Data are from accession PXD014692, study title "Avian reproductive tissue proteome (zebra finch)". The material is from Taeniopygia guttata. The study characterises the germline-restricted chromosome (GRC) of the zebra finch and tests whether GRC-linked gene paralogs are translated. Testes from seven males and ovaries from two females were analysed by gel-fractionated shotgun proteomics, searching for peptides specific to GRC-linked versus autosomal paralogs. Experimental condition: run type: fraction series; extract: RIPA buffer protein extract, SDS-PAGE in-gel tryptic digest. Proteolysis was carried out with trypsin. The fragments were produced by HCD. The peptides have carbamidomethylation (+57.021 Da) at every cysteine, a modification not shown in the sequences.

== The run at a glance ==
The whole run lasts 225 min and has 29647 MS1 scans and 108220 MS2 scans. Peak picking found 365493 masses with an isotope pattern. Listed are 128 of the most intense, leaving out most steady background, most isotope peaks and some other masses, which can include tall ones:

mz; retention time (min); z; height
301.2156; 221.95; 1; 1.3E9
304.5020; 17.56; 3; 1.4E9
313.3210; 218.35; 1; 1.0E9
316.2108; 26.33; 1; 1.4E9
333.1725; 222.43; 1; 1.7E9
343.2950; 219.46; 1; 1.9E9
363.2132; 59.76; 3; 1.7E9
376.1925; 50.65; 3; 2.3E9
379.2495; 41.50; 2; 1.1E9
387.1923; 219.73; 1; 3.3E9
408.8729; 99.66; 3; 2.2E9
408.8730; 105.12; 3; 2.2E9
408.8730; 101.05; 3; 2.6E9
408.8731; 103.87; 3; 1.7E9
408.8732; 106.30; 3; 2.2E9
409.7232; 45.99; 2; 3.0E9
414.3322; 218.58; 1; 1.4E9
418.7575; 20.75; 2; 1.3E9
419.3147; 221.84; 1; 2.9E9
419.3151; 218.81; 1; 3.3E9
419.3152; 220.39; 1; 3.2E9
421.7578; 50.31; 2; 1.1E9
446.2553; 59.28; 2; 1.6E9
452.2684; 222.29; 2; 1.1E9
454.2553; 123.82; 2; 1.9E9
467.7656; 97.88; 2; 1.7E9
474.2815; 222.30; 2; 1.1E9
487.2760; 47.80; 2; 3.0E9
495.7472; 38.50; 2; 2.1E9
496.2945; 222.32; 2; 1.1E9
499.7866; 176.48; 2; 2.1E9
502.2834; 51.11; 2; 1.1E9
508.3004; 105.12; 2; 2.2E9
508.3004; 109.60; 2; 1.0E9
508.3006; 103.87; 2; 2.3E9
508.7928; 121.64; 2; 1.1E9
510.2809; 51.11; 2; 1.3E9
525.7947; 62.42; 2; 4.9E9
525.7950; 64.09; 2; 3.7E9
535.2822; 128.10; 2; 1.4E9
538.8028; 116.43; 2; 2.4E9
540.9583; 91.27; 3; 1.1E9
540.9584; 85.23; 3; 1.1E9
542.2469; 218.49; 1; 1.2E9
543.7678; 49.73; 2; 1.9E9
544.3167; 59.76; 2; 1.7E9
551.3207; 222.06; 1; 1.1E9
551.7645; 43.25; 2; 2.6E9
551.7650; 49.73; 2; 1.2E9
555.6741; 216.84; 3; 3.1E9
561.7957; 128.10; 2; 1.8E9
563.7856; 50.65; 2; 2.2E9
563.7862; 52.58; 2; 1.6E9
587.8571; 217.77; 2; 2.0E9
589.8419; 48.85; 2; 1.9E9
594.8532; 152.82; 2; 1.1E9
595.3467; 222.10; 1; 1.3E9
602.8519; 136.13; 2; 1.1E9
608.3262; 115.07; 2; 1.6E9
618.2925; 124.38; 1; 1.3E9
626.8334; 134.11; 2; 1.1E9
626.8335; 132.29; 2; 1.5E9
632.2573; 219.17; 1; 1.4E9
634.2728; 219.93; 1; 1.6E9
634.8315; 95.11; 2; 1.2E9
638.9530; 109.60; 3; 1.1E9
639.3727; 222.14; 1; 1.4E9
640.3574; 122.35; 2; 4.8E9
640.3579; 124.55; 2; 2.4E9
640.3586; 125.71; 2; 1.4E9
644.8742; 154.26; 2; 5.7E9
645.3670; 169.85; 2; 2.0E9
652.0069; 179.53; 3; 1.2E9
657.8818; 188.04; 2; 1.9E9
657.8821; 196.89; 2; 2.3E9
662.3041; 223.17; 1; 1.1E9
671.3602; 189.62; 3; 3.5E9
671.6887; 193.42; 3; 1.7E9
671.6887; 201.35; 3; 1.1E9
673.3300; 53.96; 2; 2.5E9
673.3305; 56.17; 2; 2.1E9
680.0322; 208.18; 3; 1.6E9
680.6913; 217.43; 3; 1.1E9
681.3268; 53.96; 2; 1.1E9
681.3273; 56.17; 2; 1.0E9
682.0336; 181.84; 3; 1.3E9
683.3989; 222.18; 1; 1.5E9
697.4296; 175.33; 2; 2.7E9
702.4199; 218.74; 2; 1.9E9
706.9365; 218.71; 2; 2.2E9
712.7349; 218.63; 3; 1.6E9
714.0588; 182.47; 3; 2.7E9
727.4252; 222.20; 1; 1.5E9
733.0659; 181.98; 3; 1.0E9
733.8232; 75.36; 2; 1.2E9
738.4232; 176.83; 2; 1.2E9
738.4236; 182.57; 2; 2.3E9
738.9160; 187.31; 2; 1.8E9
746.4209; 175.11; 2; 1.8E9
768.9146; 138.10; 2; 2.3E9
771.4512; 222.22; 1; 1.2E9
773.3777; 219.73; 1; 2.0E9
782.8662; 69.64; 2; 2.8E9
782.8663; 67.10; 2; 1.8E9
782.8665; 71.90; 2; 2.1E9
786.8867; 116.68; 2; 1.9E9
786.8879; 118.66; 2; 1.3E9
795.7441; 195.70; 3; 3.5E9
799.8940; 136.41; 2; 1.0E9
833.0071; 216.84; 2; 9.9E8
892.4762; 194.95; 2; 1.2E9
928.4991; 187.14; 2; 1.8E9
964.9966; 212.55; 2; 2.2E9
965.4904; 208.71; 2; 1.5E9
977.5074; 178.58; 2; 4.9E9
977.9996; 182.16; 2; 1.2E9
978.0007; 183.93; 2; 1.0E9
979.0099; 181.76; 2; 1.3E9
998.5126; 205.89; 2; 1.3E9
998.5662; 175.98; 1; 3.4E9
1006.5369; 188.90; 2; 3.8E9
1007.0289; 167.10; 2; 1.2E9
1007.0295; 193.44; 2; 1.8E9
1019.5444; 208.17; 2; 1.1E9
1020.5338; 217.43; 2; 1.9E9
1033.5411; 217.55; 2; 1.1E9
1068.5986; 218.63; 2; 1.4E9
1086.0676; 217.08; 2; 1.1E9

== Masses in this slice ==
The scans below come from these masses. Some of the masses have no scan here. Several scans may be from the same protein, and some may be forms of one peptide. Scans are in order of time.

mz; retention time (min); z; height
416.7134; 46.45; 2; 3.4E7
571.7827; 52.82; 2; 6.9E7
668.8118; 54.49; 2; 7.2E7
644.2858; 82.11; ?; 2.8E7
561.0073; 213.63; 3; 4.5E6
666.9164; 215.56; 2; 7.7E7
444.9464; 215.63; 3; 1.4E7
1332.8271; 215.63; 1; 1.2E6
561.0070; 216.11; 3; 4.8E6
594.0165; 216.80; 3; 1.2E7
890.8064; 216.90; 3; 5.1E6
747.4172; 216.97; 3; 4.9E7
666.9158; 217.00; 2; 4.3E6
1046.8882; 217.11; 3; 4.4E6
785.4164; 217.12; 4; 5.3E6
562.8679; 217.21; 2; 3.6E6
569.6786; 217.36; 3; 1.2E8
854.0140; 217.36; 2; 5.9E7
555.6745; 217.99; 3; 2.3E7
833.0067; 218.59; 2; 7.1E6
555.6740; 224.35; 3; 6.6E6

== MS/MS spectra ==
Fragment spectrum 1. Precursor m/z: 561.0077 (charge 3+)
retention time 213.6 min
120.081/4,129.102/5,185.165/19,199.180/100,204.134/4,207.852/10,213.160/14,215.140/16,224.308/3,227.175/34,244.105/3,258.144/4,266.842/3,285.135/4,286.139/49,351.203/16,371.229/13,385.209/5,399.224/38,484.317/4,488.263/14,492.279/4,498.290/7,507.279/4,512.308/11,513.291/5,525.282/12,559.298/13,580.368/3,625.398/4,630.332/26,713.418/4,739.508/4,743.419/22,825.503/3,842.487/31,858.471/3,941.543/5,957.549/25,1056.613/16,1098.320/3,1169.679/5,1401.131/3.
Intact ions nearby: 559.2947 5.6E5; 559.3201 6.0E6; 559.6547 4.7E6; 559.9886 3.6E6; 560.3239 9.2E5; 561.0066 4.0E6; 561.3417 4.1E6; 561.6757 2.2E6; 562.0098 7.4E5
Identified fragments: -
Proposed sequence: unidentified

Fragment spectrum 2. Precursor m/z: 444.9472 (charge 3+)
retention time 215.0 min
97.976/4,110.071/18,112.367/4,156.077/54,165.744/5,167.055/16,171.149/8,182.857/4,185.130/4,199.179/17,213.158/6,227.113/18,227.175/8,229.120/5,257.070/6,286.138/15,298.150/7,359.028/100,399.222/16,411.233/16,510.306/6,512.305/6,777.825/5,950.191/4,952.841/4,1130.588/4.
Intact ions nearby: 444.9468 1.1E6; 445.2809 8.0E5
Identified fragments:
156.077,y1 +H
227.113,y2 +A
298.150,y3 +A
411.233,y4 +L
510.306,y5 +V
227.175,b2 +LL
399.222,b4 +GD
512.305,b5 +I
199.179,a2
185.130,internal LA
213.158,internal LV
286.138,internal LGD
110.071,imm. H
Proposed sequence: LLGDILVVVLAAH - 99%
Protein: Hemoglobin subunit beta (B5G106) (or a close relative)

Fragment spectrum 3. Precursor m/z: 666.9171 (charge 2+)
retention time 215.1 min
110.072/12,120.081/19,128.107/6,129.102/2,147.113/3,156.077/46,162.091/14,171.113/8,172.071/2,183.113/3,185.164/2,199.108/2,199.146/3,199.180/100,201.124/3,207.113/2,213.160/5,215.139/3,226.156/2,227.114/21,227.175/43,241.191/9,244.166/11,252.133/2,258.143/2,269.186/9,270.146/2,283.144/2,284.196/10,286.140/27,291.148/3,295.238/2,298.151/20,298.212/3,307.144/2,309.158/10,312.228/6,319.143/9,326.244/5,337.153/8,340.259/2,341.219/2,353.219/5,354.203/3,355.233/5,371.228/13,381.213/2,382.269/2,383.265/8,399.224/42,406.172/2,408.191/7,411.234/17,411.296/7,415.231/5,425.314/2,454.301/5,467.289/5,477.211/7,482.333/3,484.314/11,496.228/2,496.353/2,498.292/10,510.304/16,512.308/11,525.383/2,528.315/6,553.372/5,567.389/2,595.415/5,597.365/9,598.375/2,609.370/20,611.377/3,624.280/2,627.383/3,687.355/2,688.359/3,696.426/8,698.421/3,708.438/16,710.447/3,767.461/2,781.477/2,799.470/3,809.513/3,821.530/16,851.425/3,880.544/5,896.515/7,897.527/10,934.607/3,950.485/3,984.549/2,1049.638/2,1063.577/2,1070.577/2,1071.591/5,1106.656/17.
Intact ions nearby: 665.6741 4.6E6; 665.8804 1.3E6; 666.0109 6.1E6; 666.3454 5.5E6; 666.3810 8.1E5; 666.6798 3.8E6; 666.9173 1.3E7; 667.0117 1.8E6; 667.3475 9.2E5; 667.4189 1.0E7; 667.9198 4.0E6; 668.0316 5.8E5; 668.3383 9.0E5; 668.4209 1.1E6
Same neutral mass as scan 2, at another charge and at about the same time. Shared peaks include that scan's b2, b4, b5, y1, y2, y3, y4 and y5.
Identified fragments:
156.077,y1 +H
227.114,y2 +A
298.151,y3 +A
411.234,y4 +L
510.304,y5 +V
609.370,y6 +V
708.438,y7 +V
821.530,y8 +L
934.607,y9 +I
1049.638,y10 +D
1106.656,y11 +G
227.175,b2 +LL
284.196,b3 +G
399.224,b4 +D
512.308,b5 +I
381.213,b4-18
199.180,a2
371.228,a4
484.314,a5
171.113,internal LG
185.164,internal LV-28
213.160,internal LV
286.140,internal LGD
298.212,internal VVV
312.228,internal LVV
326.244,internal ILV
355.233,internal VLAA
383.265,internal VVLA
411.296,internal LVVV
425.314,internal ILVV
110.072,imm. H
Proposed sequence: LLGDILVVVLAAH - 99%
Protein: Hemoglobin subunit beta (B5G106) (or a close relative)

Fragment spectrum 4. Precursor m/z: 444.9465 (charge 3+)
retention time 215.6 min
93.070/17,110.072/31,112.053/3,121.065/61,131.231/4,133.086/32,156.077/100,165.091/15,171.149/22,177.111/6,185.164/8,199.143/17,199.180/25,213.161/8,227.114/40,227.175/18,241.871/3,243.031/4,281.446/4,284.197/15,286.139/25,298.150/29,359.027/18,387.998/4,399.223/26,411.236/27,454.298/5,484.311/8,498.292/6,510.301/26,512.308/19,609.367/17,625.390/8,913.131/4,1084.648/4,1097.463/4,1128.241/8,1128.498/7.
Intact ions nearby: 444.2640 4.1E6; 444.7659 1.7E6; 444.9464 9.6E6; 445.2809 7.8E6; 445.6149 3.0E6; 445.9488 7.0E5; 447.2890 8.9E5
The same neutral mass as scan 3, at another charge. Recurring here: that scan's b4, b5, y1, y2, y3, y4, y5 and y6.
Identified fragments:
156.077,y1 +H
227.114,y2 +A
298.150,y3 +A
411.236,y4 +L
510.301,y5 +V
609.367,y6 +V
227.175,b2 +LL
284.197,b3 +G
399.223,b4 +D
512.308,b5 +I
625.390,b6 +L
199.180,a2
484.311,a5
171.149,internal VV-28
185.164,internal LV-28
199.143,internal VV
213.161,internal LV
286.139,internal LGD
110.072,imm. H
Proposed sequence: LLGDILVVVLAAH - 99%
Protein: Hemoglobin subunit beta (B5G106) (or a close relative)

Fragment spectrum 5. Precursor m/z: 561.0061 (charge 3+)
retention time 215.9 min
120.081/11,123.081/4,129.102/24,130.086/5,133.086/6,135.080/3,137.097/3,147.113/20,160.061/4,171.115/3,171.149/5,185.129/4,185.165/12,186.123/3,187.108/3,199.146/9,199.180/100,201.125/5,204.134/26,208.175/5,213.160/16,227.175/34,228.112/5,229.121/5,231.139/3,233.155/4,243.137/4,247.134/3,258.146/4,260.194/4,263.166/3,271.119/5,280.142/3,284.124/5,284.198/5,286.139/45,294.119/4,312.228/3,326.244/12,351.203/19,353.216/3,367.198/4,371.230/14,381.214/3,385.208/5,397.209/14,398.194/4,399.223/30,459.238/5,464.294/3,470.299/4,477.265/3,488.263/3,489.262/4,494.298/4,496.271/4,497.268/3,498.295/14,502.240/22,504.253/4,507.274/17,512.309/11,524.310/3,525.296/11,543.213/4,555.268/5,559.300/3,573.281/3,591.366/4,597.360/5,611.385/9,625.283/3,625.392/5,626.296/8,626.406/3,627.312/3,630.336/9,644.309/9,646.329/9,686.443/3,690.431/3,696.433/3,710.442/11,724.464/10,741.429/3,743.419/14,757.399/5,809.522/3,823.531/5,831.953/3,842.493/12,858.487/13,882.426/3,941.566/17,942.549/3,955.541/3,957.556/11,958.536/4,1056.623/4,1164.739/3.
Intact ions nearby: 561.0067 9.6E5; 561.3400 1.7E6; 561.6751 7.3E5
Identified fragments: -
Proposed sequence: unidentified

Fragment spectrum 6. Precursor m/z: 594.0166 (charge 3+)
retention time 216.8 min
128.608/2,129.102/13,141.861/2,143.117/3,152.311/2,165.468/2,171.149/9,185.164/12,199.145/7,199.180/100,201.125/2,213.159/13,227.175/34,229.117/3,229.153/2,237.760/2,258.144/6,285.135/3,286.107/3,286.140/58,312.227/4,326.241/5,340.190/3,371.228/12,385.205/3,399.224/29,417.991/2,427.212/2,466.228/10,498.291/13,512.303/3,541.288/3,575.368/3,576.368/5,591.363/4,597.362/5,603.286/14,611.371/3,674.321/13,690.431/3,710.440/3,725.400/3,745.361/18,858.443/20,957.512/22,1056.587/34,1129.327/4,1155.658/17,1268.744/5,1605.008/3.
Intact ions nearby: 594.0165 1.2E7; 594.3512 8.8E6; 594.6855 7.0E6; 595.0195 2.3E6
Relative to scan 2, the neutral mass is about 447.21 Da heavier. Recurring here: scan 2's b2, b4 and b5. Moved by the same mass: that scan's y1 to 603.286 (y5 here), y2 to 674.321 (y6 here), y3 to 745.361 (y7 here), y4 to 858.443 (y8 here), y5 to 957.512 (y9 here).
Identified fragments:
466.228,y4
603.286,y5 +H
674.321,y6 +A
745.361,y7 +A
858.443,y8 +L
957.512,y9 +V
1056.587,y10 +V
1155.658,y11 +V
1268.744,y12 +L
227.175,b2 +LL
399.224,b4 +GD
512.303,b5 +I
199.180,a2
371.228,a4
171.149,internal VV-28
185.164,internal LV-28
199.145,internal VV
201.125,internal DI-28
213.159,internal LV
229.117,internal DI
285.135,internal HF
286.140,internal LGD
312.227,internal LVV
326.241,internal ILV
Proposed sequence: LLGDILVVVLAAHFGKD - 99%
Protein: Hemoglobin subunit beta (B5G106) (or a close relative)

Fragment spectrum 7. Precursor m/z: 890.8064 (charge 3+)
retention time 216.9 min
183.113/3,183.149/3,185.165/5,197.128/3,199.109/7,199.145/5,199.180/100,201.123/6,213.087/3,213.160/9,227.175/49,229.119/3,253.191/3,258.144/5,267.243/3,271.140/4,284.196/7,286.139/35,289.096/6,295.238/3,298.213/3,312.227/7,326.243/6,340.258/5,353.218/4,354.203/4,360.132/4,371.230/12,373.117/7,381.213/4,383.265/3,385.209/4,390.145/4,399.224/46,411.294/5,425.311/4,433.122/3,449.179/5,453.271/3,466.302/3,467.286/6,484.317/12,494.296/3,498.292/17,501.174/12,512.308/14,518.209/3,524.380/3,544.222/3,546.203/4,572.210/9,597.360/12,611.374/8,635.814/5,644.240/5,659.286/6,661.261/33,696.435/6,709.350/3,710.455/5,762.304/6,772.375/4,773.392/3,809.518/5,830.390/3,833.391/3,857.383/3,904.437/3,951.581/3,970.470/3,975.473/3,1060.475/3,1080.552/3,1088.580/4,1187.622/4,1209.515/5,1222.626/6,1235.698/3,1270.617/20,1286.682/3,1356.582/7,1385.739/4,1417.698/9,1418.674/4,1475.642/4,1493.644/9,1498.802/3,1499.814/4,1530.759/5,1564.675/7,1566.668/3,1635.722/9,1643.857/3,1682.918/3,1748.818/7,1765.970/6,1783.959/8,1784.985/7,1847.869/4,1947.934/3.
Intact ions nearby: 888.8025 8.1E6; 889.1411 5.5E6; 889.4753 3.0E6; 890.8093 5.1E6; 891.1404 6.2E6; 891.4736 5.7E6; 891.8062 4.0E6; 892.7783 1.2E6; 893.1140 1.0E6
Compared with scan 6, the neutral mass is about 890.37 Da heavier. Recurring here: that scan's b2, b4 and b5. Moved by the same mass: scan 6's y4 to 1356.582 (y12 here), y5 to 1493.644 (y13 here), y6 to 1564.675 (y14 here), y7 to 1635.722 (y15 here), y8 to 1748.818 (y16 here).
Identified fragments:
449.179,y4
661.261,y6 +PD
762.304,y7 +T
1209.515,y11
1356.582,y12 +F
1493.644,y13 +H
1564.675,y14 +A
1635.722,y15 +A
1748.818,y16 +L
1847.869,y17 +V
1222.626,y23^2
227.175,b2 +LL
284.196,b3 +G
399.224,b4 +D
512.308,b5 +I
271.140,y3-18
546.203,y5-18
644.240,y6-17
1475.642,y13-18
381.213,b4-18
494.296,b5-18
199.180,a2
371.230,a4
185.165,internal LV-28
199.109,internal TP
199.145,internal VV
201.123,internal DI-28
213.087,internal PD
213.160,internal LV
229.119,internal DI
286.139,internal LGD
289.096,internal CQ
298.213,internal VVV
312.227,internal LVV
326.243,internal ILV
360.132,internal CQA
373.117,internal PDC
383.265,internal VVLA
411.294,internal LVVV
425.311,internal ILVV
501.174,internal PDCQ
572.210,internal PDCQA
Proposed sequence: LLGDILVVVLAAHFGKDFTPDCQAA - 98%
Protein: Hemoglobin subunit beta (B5G106) (or a close relative)

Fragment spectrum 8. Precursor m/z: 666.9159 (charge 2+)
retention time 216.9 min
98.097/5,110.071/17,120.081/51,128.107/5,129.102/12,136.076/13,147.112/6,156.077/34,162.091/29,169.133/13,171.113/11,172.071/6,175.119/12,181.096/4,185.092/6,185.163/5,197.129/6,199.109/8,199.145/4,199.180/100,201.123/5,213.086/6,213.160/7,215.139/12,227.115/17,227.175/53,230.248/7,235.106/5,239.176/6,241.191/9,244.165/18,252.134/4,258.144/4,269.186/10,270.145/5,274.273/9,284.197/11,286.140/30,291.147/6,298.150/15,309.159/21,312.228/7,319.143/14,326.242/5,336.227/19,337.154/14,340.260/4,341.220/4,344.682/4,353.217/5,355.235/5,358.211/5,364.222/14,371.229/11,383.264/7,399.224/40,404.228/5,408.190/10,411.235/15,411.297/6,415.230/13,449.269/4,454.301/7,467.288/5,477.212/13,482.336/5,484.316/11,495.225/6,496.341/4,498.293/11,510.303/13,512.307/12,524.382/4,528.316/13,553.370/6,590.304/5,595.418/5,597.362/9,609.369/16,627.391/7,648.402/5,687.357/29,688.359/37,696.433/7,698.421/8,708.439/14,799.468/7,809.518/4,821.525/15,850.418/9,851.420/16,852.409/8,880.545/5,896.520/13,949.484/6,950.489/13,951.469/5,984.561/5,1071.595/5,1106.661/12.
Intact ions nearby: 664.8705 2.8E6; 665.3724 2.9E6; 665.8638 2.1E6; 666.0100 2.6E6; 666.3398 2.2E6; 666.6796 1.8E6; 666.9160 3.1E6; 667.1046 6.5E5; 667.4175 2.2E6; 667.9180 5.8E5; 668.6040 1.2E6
Same neutral mass as scan 4, in a different charge state. The peaks in common include that scan's b4, b5, y1, y2, y3, y4, y5 and y6.
Identified fragments:
156.077,y1 +H
227.115,y2 +A
298.150,y3 +A
411.235,y4 +L
510.303,y5 +V
609.369,y6 +V
708.439,y7 +V
821.525,y8 +L
1106.661,y11 +GDI
227.175,b2 +LL
284.197,b3 +G
399.224,b4 +D
512.307,b5 +I
199.180,a2
371.229,a4
484.316,a5
286.140,internal LGD
312.228,internal LVV
326.242,internal ILV
355.235,internal VLAA
383.264,internal VVLA
411.297,internal LVVV
110.071,imm. H
Proposed sequence: LLGDILVVVLAAH - 99%
Protein: Hemoglobin subunit beta (B5G106) (or a close relative)

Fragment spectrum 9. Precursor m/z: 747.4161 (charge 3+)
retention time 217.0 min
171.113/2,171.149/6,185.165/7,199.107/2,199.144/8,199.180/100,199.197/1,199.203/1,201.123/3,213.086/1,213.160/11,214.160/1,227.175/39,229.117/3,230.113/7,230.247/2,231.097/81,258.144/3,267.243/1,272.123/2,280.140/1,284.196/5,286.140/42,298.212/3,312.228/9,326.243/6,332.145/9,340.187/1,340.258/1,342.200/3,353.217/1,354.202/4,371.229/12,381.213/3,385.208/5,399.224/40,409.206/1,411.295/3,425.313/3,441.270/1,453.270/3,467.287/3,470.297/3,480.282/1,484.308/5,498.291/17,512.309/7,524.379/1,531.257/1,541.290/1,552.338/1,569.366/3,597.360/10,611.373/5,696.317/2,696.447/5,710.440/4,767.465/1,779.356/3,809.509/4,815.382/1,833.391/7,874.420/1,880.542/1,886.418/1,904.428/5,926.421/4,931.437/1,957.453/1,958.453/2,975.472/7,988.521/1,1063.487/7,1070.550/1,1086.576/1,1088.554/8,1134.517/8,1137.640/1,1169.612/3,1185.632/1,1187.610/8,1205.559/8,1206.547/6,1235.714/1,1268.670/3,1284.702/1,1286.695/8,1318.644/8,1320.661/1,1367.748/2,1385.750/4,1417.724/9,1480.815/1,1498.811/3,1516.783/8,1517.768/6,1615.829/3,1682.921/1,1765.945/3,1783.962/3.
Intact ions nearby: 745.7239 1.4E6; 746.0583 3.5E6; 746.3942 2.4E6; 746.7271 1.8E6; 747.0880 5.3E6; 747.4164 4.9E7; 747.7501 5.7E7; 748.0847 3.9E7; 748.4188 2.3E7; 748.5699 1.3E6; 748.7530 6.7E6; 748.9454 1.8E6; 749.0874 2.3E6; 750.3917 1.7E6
Against scan 7, the neutral mass is about 430.17 Da lighter. Shared peaks include scan 7's b2, b3, b4 and b5. Shifted by that mass: that scan's y6 to 231.097 (y2 here), y11 to 779.356 (y7 here), y12 to 926.421 (y8 here), y13 to 1063.487 (y9 here), y14 to 1134.517 (y10 here).
Identified fragments:
231.097,y2 +PD
332.145,y3 +T
779.356,y7
926.421,y8 +F
1063.487,y9 +H
1134.517,y10 +A
1205.559,y11 +A
1318.644,y12 +L
1417.724,y13 +V
1516.783,y14 +V
1615.829,y15 +V
227.175,b2 +LL
284.196,b3 +G
399.224,b4 +D
512.309,b5 +I
213.086,y2-18
381.213,b4-18
199.180,a2
371.229,a4
171.113,internal LG
171.149,internal VV-28
185.165,internal LV-28
199.107,internal TP
199.144,internal VV
201.123,internal DI-28
213.160,internal LV
229.117,internal DI
280.140,internal AAH
286.140,internal LGD
298.212,internal VVV
312.228,internal LVV
326.243,internal ILV
342.200,internal DIL
411.295,internal LVVV
425.313,internal ILVV
441.270,internal DILV
Proposed sequence: LLGDILVVVLAAHFGKDFTPD - 99%
Protein: Hemoglobin subunit beta (B5G106) (or a close relative)

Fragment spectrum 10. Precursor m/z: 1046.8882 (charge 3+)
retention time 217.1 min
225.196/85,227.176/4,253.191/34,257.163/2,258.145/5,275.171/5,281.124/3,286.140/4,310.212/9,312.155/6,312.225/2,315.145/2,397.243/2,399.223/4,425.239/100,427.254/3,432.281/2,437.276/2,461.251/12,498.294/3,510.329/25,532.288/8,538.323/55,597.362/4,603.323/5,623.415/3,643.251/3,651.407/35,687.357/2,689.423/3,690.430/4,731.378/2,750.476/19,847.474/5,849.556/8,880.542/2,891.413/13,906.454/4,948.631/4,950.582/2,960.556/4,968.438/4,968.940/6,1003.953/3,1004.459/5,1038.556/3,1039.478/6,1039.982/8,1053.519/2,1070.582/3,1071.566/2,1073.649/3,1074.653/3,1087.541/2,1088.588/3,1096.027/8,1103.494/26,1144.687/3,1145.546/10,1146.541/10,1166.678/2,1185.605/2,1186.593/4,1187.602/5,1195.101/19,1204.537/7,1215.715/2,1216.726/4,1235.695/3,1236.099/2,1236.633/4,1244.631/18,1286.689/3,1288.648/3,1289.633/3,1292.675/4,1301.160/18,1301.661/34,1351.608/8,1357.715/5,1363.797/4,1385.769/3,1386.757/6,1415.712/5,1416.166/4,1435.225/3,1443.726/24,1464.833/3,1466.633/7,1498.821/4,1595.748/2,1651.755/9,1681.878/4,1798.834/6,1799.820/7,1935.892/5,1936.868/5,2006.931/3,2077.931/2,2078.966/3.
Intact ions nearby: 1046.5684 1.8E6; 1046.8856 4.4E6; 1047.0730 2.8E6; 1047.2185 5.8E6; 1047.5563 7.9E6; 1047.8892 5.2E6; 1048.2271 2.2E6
Identified fragments:
275.171,y2 +QK
461.251,y3 +W
532.288,y4 +A
603.323,y5 +A
731.378,y6 +Q
891.413,y7 +C
1103.494,y9 +PD
1204.537,y10 +T
1351.608,y11 +F
1466.633,y12 +D
1651.755,y14 +GK
1798.834,y15 +F
1935.892,y16 +H
968.438,y16^2
2006.931,y17 +A
1003.953,y17^2
2077.931,y18 +A
1039.478,y18^2
1096.027,y19^2 +L
1145.546,y20^2 +V
1195.101,y21^2 +V
1244.631,y22^2 +V
1301.160,y23^2 +L
1357.715,y24^2 +I
1443.726,y26^2 +GD
253.191,b2 +[Delta:H(2)C(2)]-LL
310.212,b3 +G
425.239,b4 +D
538.323,b5 +I
651.407,b6 +L
750.476,b7 +V
849.556,b8 +V
948.631,b9 +V
257.163,y2-18
258.145,y2-17
1186.593,y21-17^2
1236.099,y22-17^2
1292.675,y23-17^2
1435.225,y26-17^2
225.196,a2
397.243,a4
510.329,a5
623.415,a6
227.176,internal IL
286.140,internal LGD
315.145,internal WQ
399.223,internal LGDI
643.251,internal PDCQAA
968.940,y16^2 13C
1004.459,y17^2 13C
1039.982,y18^2 13C
1301.661,y23^2 13C
Proposed sequence: [Delta:H(2)C(2)]-LLGDILVVVLAAHFGKDFTPDCQAAWQK - 90%
Protein: Hemoglobin subunit beta (B5G106) (or a close relative)

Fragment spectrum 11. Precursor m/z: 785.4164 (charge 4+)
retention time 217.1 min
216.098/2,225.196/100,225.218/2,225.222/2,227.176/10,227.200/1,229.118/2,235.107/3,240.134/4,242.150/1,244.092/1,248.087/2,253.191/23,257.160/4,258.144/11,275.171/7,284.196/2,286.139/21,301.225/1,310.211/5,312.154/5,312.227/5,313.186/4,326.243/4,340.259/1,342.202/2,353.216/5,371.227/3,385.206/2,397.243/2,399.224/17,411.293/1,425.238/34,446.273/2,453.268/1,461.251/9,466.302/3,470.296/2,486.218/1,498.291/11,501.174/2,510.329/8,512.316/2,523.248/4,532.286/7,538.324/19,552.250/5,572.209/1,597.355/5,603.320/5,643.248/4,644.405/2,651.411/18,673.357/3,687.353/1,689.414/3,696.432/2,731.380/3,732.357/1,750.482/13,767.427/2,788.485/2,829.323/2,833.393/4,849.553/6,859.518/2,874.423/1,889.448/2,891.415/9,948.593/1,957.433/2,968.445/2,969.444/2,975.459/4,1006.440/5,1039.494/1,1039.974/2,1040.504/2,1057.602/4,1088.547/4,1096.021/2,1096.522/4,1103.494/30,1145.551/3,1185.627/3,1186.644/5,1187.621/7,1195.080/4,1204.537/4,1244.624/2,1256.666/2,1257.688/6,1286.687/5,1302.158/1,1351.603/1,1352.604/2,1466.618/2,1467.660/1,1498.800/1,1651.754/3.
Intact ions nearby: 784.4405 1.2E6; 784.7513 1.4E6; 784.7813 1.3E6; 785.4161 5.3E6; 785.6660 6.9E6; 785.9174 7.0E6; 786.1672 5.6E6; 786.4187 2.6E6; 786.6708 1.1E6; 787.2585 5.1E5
Same neutral mass as scan 10, at another charge and at about the same time. Shared peaks include that scan's y12, y14, y16^2, y18^2, y19^2, y20^2, y21^2 and y22^2.
Identified fragments:
275.171,y2 +QK
461.251,y3 +W
532.286,y4 +A
603.320,y5 +A
731.380,y6 +Q
891.415,y7 +C
1006.440,y8 +D
1103.494,y9 +P
552.250,y9^2
1204.537,y10 +T
1351.603,y11 +F
1466.618,y12 +D
1651.754,y14 +GK
968.445,y16^2 +HF
1039.494,y18^2 +AA
1096.021,y19^2 +L
1145.551,y20^2 +V
1195.080,y21^2 +V
1244.624,y22^2 +V
253.191,b2 +[Delta:H(2)C(2)]-LL
310.211,b3 +G
425.238,b4 +D
538.324,b5 +I
651.411,b6 +L
750.482,b7 +V
849.553,b8 +V
257.160,y2-18
258.144,y2-17
225.196,a2
397.243,a4
510.329,a5
227.176,internal IL
229.118,internal DI
284.196,internal VLA
286.139,internal LGD
312.227,internal LVV
326.243,internal ILV
342.202,internal DIL
399.224,internal LGDI
411.293,internal LVVV
501.174,internal PDCQ
572.209,internal PDCQA
643.248,internal PDCQAA
1096.522,y19^2 13C
1352.604,y11 13C
Proposed sequence: [Delta:H(2)C(2)]-LLGDILVVVLAAHFGKDFTPDCQAAWQK - 90%
Protein: Hemoglobin subunit beta (B5G106) (or a close relative)

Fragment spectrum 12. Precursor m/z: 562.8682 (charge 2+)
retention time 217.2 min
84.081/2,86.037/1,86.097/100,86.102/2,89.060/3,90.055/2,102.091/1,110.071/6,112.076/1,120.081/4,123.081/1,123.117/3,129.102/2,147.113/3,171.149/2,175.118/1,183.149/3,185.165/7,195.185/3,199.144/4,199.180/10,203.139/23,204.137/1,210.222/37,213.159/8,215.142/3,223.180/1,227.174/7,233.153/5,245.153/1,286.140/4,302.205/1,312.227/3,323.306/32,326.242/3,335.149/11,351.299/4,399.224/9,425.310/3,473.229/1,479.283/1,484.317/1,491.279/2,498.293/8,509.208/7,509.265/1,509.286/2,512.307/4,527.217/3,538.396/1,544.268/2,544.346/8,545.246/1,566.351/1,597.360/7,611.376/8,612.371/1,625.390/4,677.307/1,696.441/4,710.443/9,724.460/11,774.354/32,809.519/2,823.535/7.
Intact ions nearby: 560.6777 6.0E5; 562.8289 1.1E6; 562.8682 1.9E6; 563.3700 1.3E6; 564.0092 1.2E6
Compared with scan 8, the neutral mass is about 208.10 Da lighter. Recurring here: that scan's b2, b4 and b5. Moved by the same mass: scan 8's y3 to 90.055 (y1 here), y4 to 203.139 (y2 here), y5 to 302.205 (y3 here).
Identified fragments:
90.055,y1 +A
203.139,y2 +L
302.205,y3 +V
227.174,b2 +LL
399.224,b4 +GD
512.307,b5 +I
625.390,b6 +L
724.460,b7 +V
823.535,b8 +V
199.180,a2
286.140,internal LGD
312.227,internal LVV
326.242,internal ILV
425.310,internal ILVV
86.097,imm. L/I
Proposed sequence: LLGDILVVVLA - 99%
Protein: Hemoglobin subunit beta (B5G106) (or a close relative)

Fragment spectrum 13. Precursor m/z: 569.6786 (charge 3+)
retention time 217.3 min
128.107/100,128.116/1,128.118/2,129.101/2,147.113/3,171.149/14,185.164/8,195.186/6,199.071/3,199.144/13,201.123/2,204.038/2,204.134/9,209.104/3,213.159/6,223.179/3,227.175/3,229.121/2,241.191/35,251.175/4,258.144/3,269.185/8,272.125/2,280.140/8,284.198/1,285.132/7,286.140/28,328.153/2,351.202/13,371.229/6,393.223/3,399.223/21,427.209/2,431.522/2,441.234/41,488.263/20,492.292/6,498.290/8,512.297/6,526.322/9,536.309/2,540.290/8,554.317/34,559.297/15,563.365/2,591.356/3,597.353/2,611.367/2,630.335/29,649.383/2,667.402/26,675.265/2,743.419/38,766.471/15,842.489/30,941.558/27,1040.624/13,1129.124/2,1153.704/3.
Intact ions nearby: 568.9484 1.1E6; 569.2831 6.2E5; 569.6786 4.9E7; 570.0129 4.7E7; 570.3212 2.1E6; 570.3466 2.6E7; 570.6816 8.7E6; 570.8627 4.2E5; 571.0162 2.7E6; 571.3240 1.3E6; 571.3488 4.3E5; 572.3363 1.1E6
Identified fragments:
147.113,y1 +K
204.134,y2 +G
351.202,y3 +F
488.263,y4 +H
559.297,y5 +A
630.335,y6 +A
743.419,y7 +L
842.489,y8 +V
941.558,y9 +V
1040.624,y10 +V
1153.704,y11 +L
269.185,b2 +[Acetyl]-LL
441.234,b4 +GD
554.317,b5 +I
667.402,b6 +L
766.471,b7 +V
129.101,y1-18
251.175,b2-18
536.309,b5-18
128.107,a1
241.191,a2
526.322,a5
171.149,internal VV-28
185.164,internal LV-28
199.144,internal VV
209.104,internal AH
213.159,internal LV
227.175,internal IL
280.140,internal AAH
284.198,internal VLA
285.132,internal HF
286.140,internal LGD
393.223,internal LAAH
399.223,internal LGDI
427.209,internal AAHF
Proposed sequence: [Acetyl]-LLGDILVVVLAAHFGK - 90%
Protein: Hemoglobin subunit beta (B5G106) (or a close relative)

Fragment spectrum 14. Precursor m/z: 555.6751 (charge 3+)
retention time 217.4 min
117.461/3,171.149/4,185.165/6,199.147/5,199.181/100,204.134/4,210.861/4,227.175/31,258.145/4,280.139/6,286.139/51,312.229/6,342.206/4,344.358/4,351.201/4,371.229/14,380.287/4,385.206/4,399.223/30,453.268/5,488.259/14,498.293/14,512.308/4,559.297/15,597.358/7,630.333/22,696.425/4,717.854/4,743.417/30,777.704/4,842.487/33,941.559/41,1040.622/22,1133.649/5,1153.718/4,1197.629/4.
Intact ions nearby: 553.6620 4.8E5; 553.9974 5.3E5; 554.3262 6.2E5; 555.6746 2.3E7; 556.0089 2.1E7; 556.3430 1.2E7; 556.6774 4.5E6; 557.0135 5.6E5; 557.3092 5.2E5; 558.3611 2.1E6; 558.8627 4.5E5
Relative to scan 13, this peptide measures about 42.01 Da lighter. The peaks in common include scan 13's y3, y4, y5, y6, y7, y8, y9 and y10. Shifted by that mass: scan 13's b2 to 227.175, b4 to 399.223, b5 to 512.308.
Identified fragments:
204.134,y2 +GK
351.201,y3 +F
488.259,y4 +H
559.297,y5 +A
630.333,y6 +A
743.417,y7 +L
842.487,y8 +V
941.559,y9 +V
1040.622,y10 +V
227.175,b2 +LL
399.223,b4 +GD
512.308,b5 +I
199.181,a2
371.229,a4
280.139,internal AAH
286.139,internal LGD
312.229,internal LVV
Proposed sequence: LLGDILVVVLAAHFGK - 99%
Protein: Hemoglobin subunit beta (B5G106) (or a close relative)

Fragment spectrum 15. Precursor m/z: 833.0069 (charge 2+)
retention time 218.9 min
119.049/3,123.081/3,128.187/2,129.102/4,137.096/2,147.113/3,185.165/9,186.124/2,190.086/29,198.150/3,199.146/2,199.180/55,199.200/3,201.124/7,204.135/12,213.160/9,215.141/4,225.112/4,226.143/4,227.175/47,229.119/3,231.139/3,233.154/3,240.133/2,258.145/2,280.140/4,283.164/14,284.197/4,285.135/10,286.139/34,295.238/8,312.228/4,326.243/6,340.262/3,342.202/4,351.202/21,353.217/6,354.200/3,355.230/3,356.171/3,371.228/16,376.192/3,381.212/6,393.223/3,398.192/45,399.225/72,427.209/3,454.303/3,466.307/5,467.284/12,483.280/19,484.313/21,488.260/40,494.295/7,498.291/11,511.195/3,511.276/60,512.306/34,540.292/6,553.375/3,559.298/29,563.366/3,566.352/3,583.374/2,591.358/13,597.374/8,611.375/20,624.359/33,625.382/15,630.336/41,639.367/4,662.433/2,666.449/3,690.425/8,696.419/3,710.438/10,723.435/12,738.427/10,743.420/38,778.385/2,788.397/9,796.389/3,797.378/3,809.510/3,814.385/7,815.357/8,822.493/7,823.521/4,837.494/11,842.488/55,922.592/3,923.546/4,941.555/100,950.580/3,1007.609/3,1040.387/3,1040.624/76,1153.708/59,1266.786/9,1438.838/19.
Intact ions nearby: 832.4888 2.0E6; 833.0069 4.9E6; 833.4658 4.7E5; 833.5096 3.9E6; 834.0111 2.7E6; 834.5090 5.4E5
Same neutral mass as scan 14, at another charge. The peaks in common include scan 14's y3, y4, y5, y6, y7, y8, y9 and y10.
Identified fragments:
147.113,y1 +K
204.135,y2 +G
351.202,y3 +F
488.260,y4 +H
559.298,y5 +A
630.336,y6 +A
743.420,y7 +L
842.488,y8 +V
941.555,y9 +V
1040.624,y10 +V
1153.708,y11 +L
1266.786,y12 +I
1438.838,y14 +GD
227.175,b2 +LL
284.197,b3 +G
399.225,b4 +D
512.306,b5 +I
823.521,b8 +LVV
922.592,b9 +V
129.102,y1-18
186.124,y2-18
381.212,b4-18
494.295,b5-18
199.180,a2
371.228,a4
484.313,a5
185.165,internal LV-28
199.146,internal VV
201.124,internal DI-28
213.160,internal LV
229.119,internal DI
280.140,internal AAH
285.135,internal HF
286.139,internal LGD
312.228,internal LVV
326.243,internal ILV
342.202,internal DIL
355.230,internal VLAA
356.171,internal AHF
393.223,internal LAAH
427.209,internal AAHF
Proposed sequence: LLGDILVVVLAAHFGK - 99%
Protein: Hemoglobin subunit beta (B5G106) (or a close relative)

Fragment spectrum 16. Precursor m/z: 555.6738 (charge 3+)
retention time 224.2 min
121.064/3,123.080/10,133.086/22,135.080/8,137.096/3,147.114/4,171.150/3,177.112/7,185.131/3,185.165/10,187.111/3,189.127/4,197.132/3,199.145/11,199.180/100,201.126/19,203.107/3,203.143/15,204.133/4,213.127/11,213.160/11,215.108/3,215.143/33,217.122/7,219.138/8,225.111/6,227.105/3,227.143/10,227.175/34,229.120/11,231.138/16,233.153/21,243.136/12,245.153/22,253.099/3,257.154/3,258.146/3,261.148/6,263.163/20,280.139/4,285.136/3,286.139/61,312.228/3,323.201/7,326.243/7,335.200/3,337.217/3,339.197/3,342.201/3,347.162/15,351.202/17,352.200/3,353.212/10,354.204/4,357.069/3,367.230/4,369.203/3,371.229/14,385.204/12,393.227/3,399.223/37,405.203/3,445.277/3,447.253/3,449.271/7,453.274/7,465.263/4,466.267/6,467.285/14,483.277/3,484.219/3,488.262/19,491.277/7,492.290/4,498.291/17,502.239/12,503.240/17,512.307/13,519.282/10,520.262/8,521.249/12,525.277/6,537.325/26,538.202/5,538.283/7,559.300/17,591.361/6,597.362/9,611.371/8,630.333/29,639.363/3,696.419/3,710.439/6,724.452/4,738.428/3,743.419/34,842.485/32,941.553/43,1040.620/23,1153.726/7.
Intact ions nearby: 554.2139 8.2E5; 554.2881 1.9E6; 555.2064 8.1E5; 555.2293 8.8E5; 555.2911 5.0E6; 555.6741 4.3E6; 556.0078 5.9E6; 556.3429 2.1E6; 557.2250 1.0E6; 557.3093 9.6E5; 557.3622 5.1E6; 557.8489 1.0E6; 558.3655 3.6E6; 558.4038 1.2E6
The same neutral mass as scan 15, at another charge, but 5 min later. Recurring here: scan 15's y3, y4, y5, y6, y7, y8, y9 and y10.
Identified fragments:
147.114,y1 +K
204.133,y2 +G
351.202,y3 +F
488.262,y4 +H
559.300,y5 +A
630.333,y6 +A
743.419,y7 +L
842.485,y8 +V
941.553,y9 +V
1040.620,y10 +V
227.175,b2 +LL
399.223,b4 +GD
512.307,b5 +I
724.452,b7 +LV
187.111,y2-17
199.180,a2
371.229,a4
280.139,internal AAH
286.139,internal LGD
312.228,internal LVV
326.243,internal ILV
342.201,internal DIL
Proposed sequence: LLGDILVVVLAAHFGK - 99%
Protein: Hemoglobin subunit beta (B5G106) (or a close relative)

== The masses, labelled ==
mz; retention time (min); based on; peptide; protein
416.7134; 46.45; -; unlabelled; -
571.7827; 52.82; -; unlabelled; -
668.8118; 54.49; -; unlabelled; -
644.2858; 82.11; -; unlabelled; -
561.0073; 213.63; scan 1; unlabelled; -
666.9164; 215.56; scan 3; LLGDILVVVLAAH; Hemoglobin subunit beta (B5G106) (or a close relative)
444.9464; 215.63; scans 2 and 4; LLGDILVVVLAAH; Hemoglobin subunit beta (B5G106) (or a close relative)
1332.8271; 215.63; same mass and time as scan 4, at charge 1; LLGDILVVVLAAH; Hemoglobin subunit beta (B5G106) (or a close relative)
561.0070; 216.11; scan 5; unlabelled; -
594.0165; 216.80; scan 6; LLGDILVVVLAAHFGKD; Hemoglobin subunit beta (B5G106) (or a close relative)
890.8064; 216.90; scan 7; LLGDILVVVLAAHFGKDFTPDCQAA; Hemoglobin subunit beta (B5G106) (or a close relative)
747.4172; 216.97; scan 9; LLGDILVVVLAAHFGKDFTPD; Hemoglobin subunit beta (B5G106) (or a close relative)
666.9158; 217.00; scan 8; LLGDILVVVLAAH; Hemoglobin subunit beta (B5G106) (or a close relative)
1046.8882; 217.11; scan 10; [Delta:H(2)C(2)]-LLGDILVVVLAAHFGKDFTPDCQAAWQK; Hemoglobin subunit beta (B5G106) (or a close relative)
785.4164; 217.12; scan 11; [Delta:H(2)C(2)]-LLGDILVVVLAAHFGKDFTPDCQAAWQK; Hemoglobin subunit beta (B5G106) (or a close relative)
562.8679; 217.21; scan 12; LLGDILVVVLA; Hemoglobin subunit beta (B5G106) (or a close relative)
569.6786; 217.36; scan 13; [Acetyl]-LLGDILVVVLAAHFGK; Hemoglobin subunit beta (B5G106) (or a close relative)
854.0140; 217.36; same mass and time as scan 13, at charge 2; [Acetyl]-LLGDILVVVLAAHFGK; Hemoglobin subunit beta (B5G106) (or a close relative)
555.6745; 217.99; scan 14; LLGDILVVVLAAHFGK; Hemoglobin subunit beta (B5G106) (or a close relative)
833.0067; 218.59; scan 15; LLGDILVVVLAAHFGK; Hemoglobin subunit beta (B5G106) (or a close relative)
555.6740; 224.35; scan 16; LLGDILVVVLAAHFGK; Hemoglobin subunit beta (B5G106) (or a close relative)

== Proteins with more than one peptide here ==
- Scans 2, 3, 4, 6, 7, 8, 9, 10, 11, 12, 13, 14, 15 and 16: 7 peptides of Hemoglobin subunit beta (B5G106). These scans cover residues 106-133 of its 147 residues.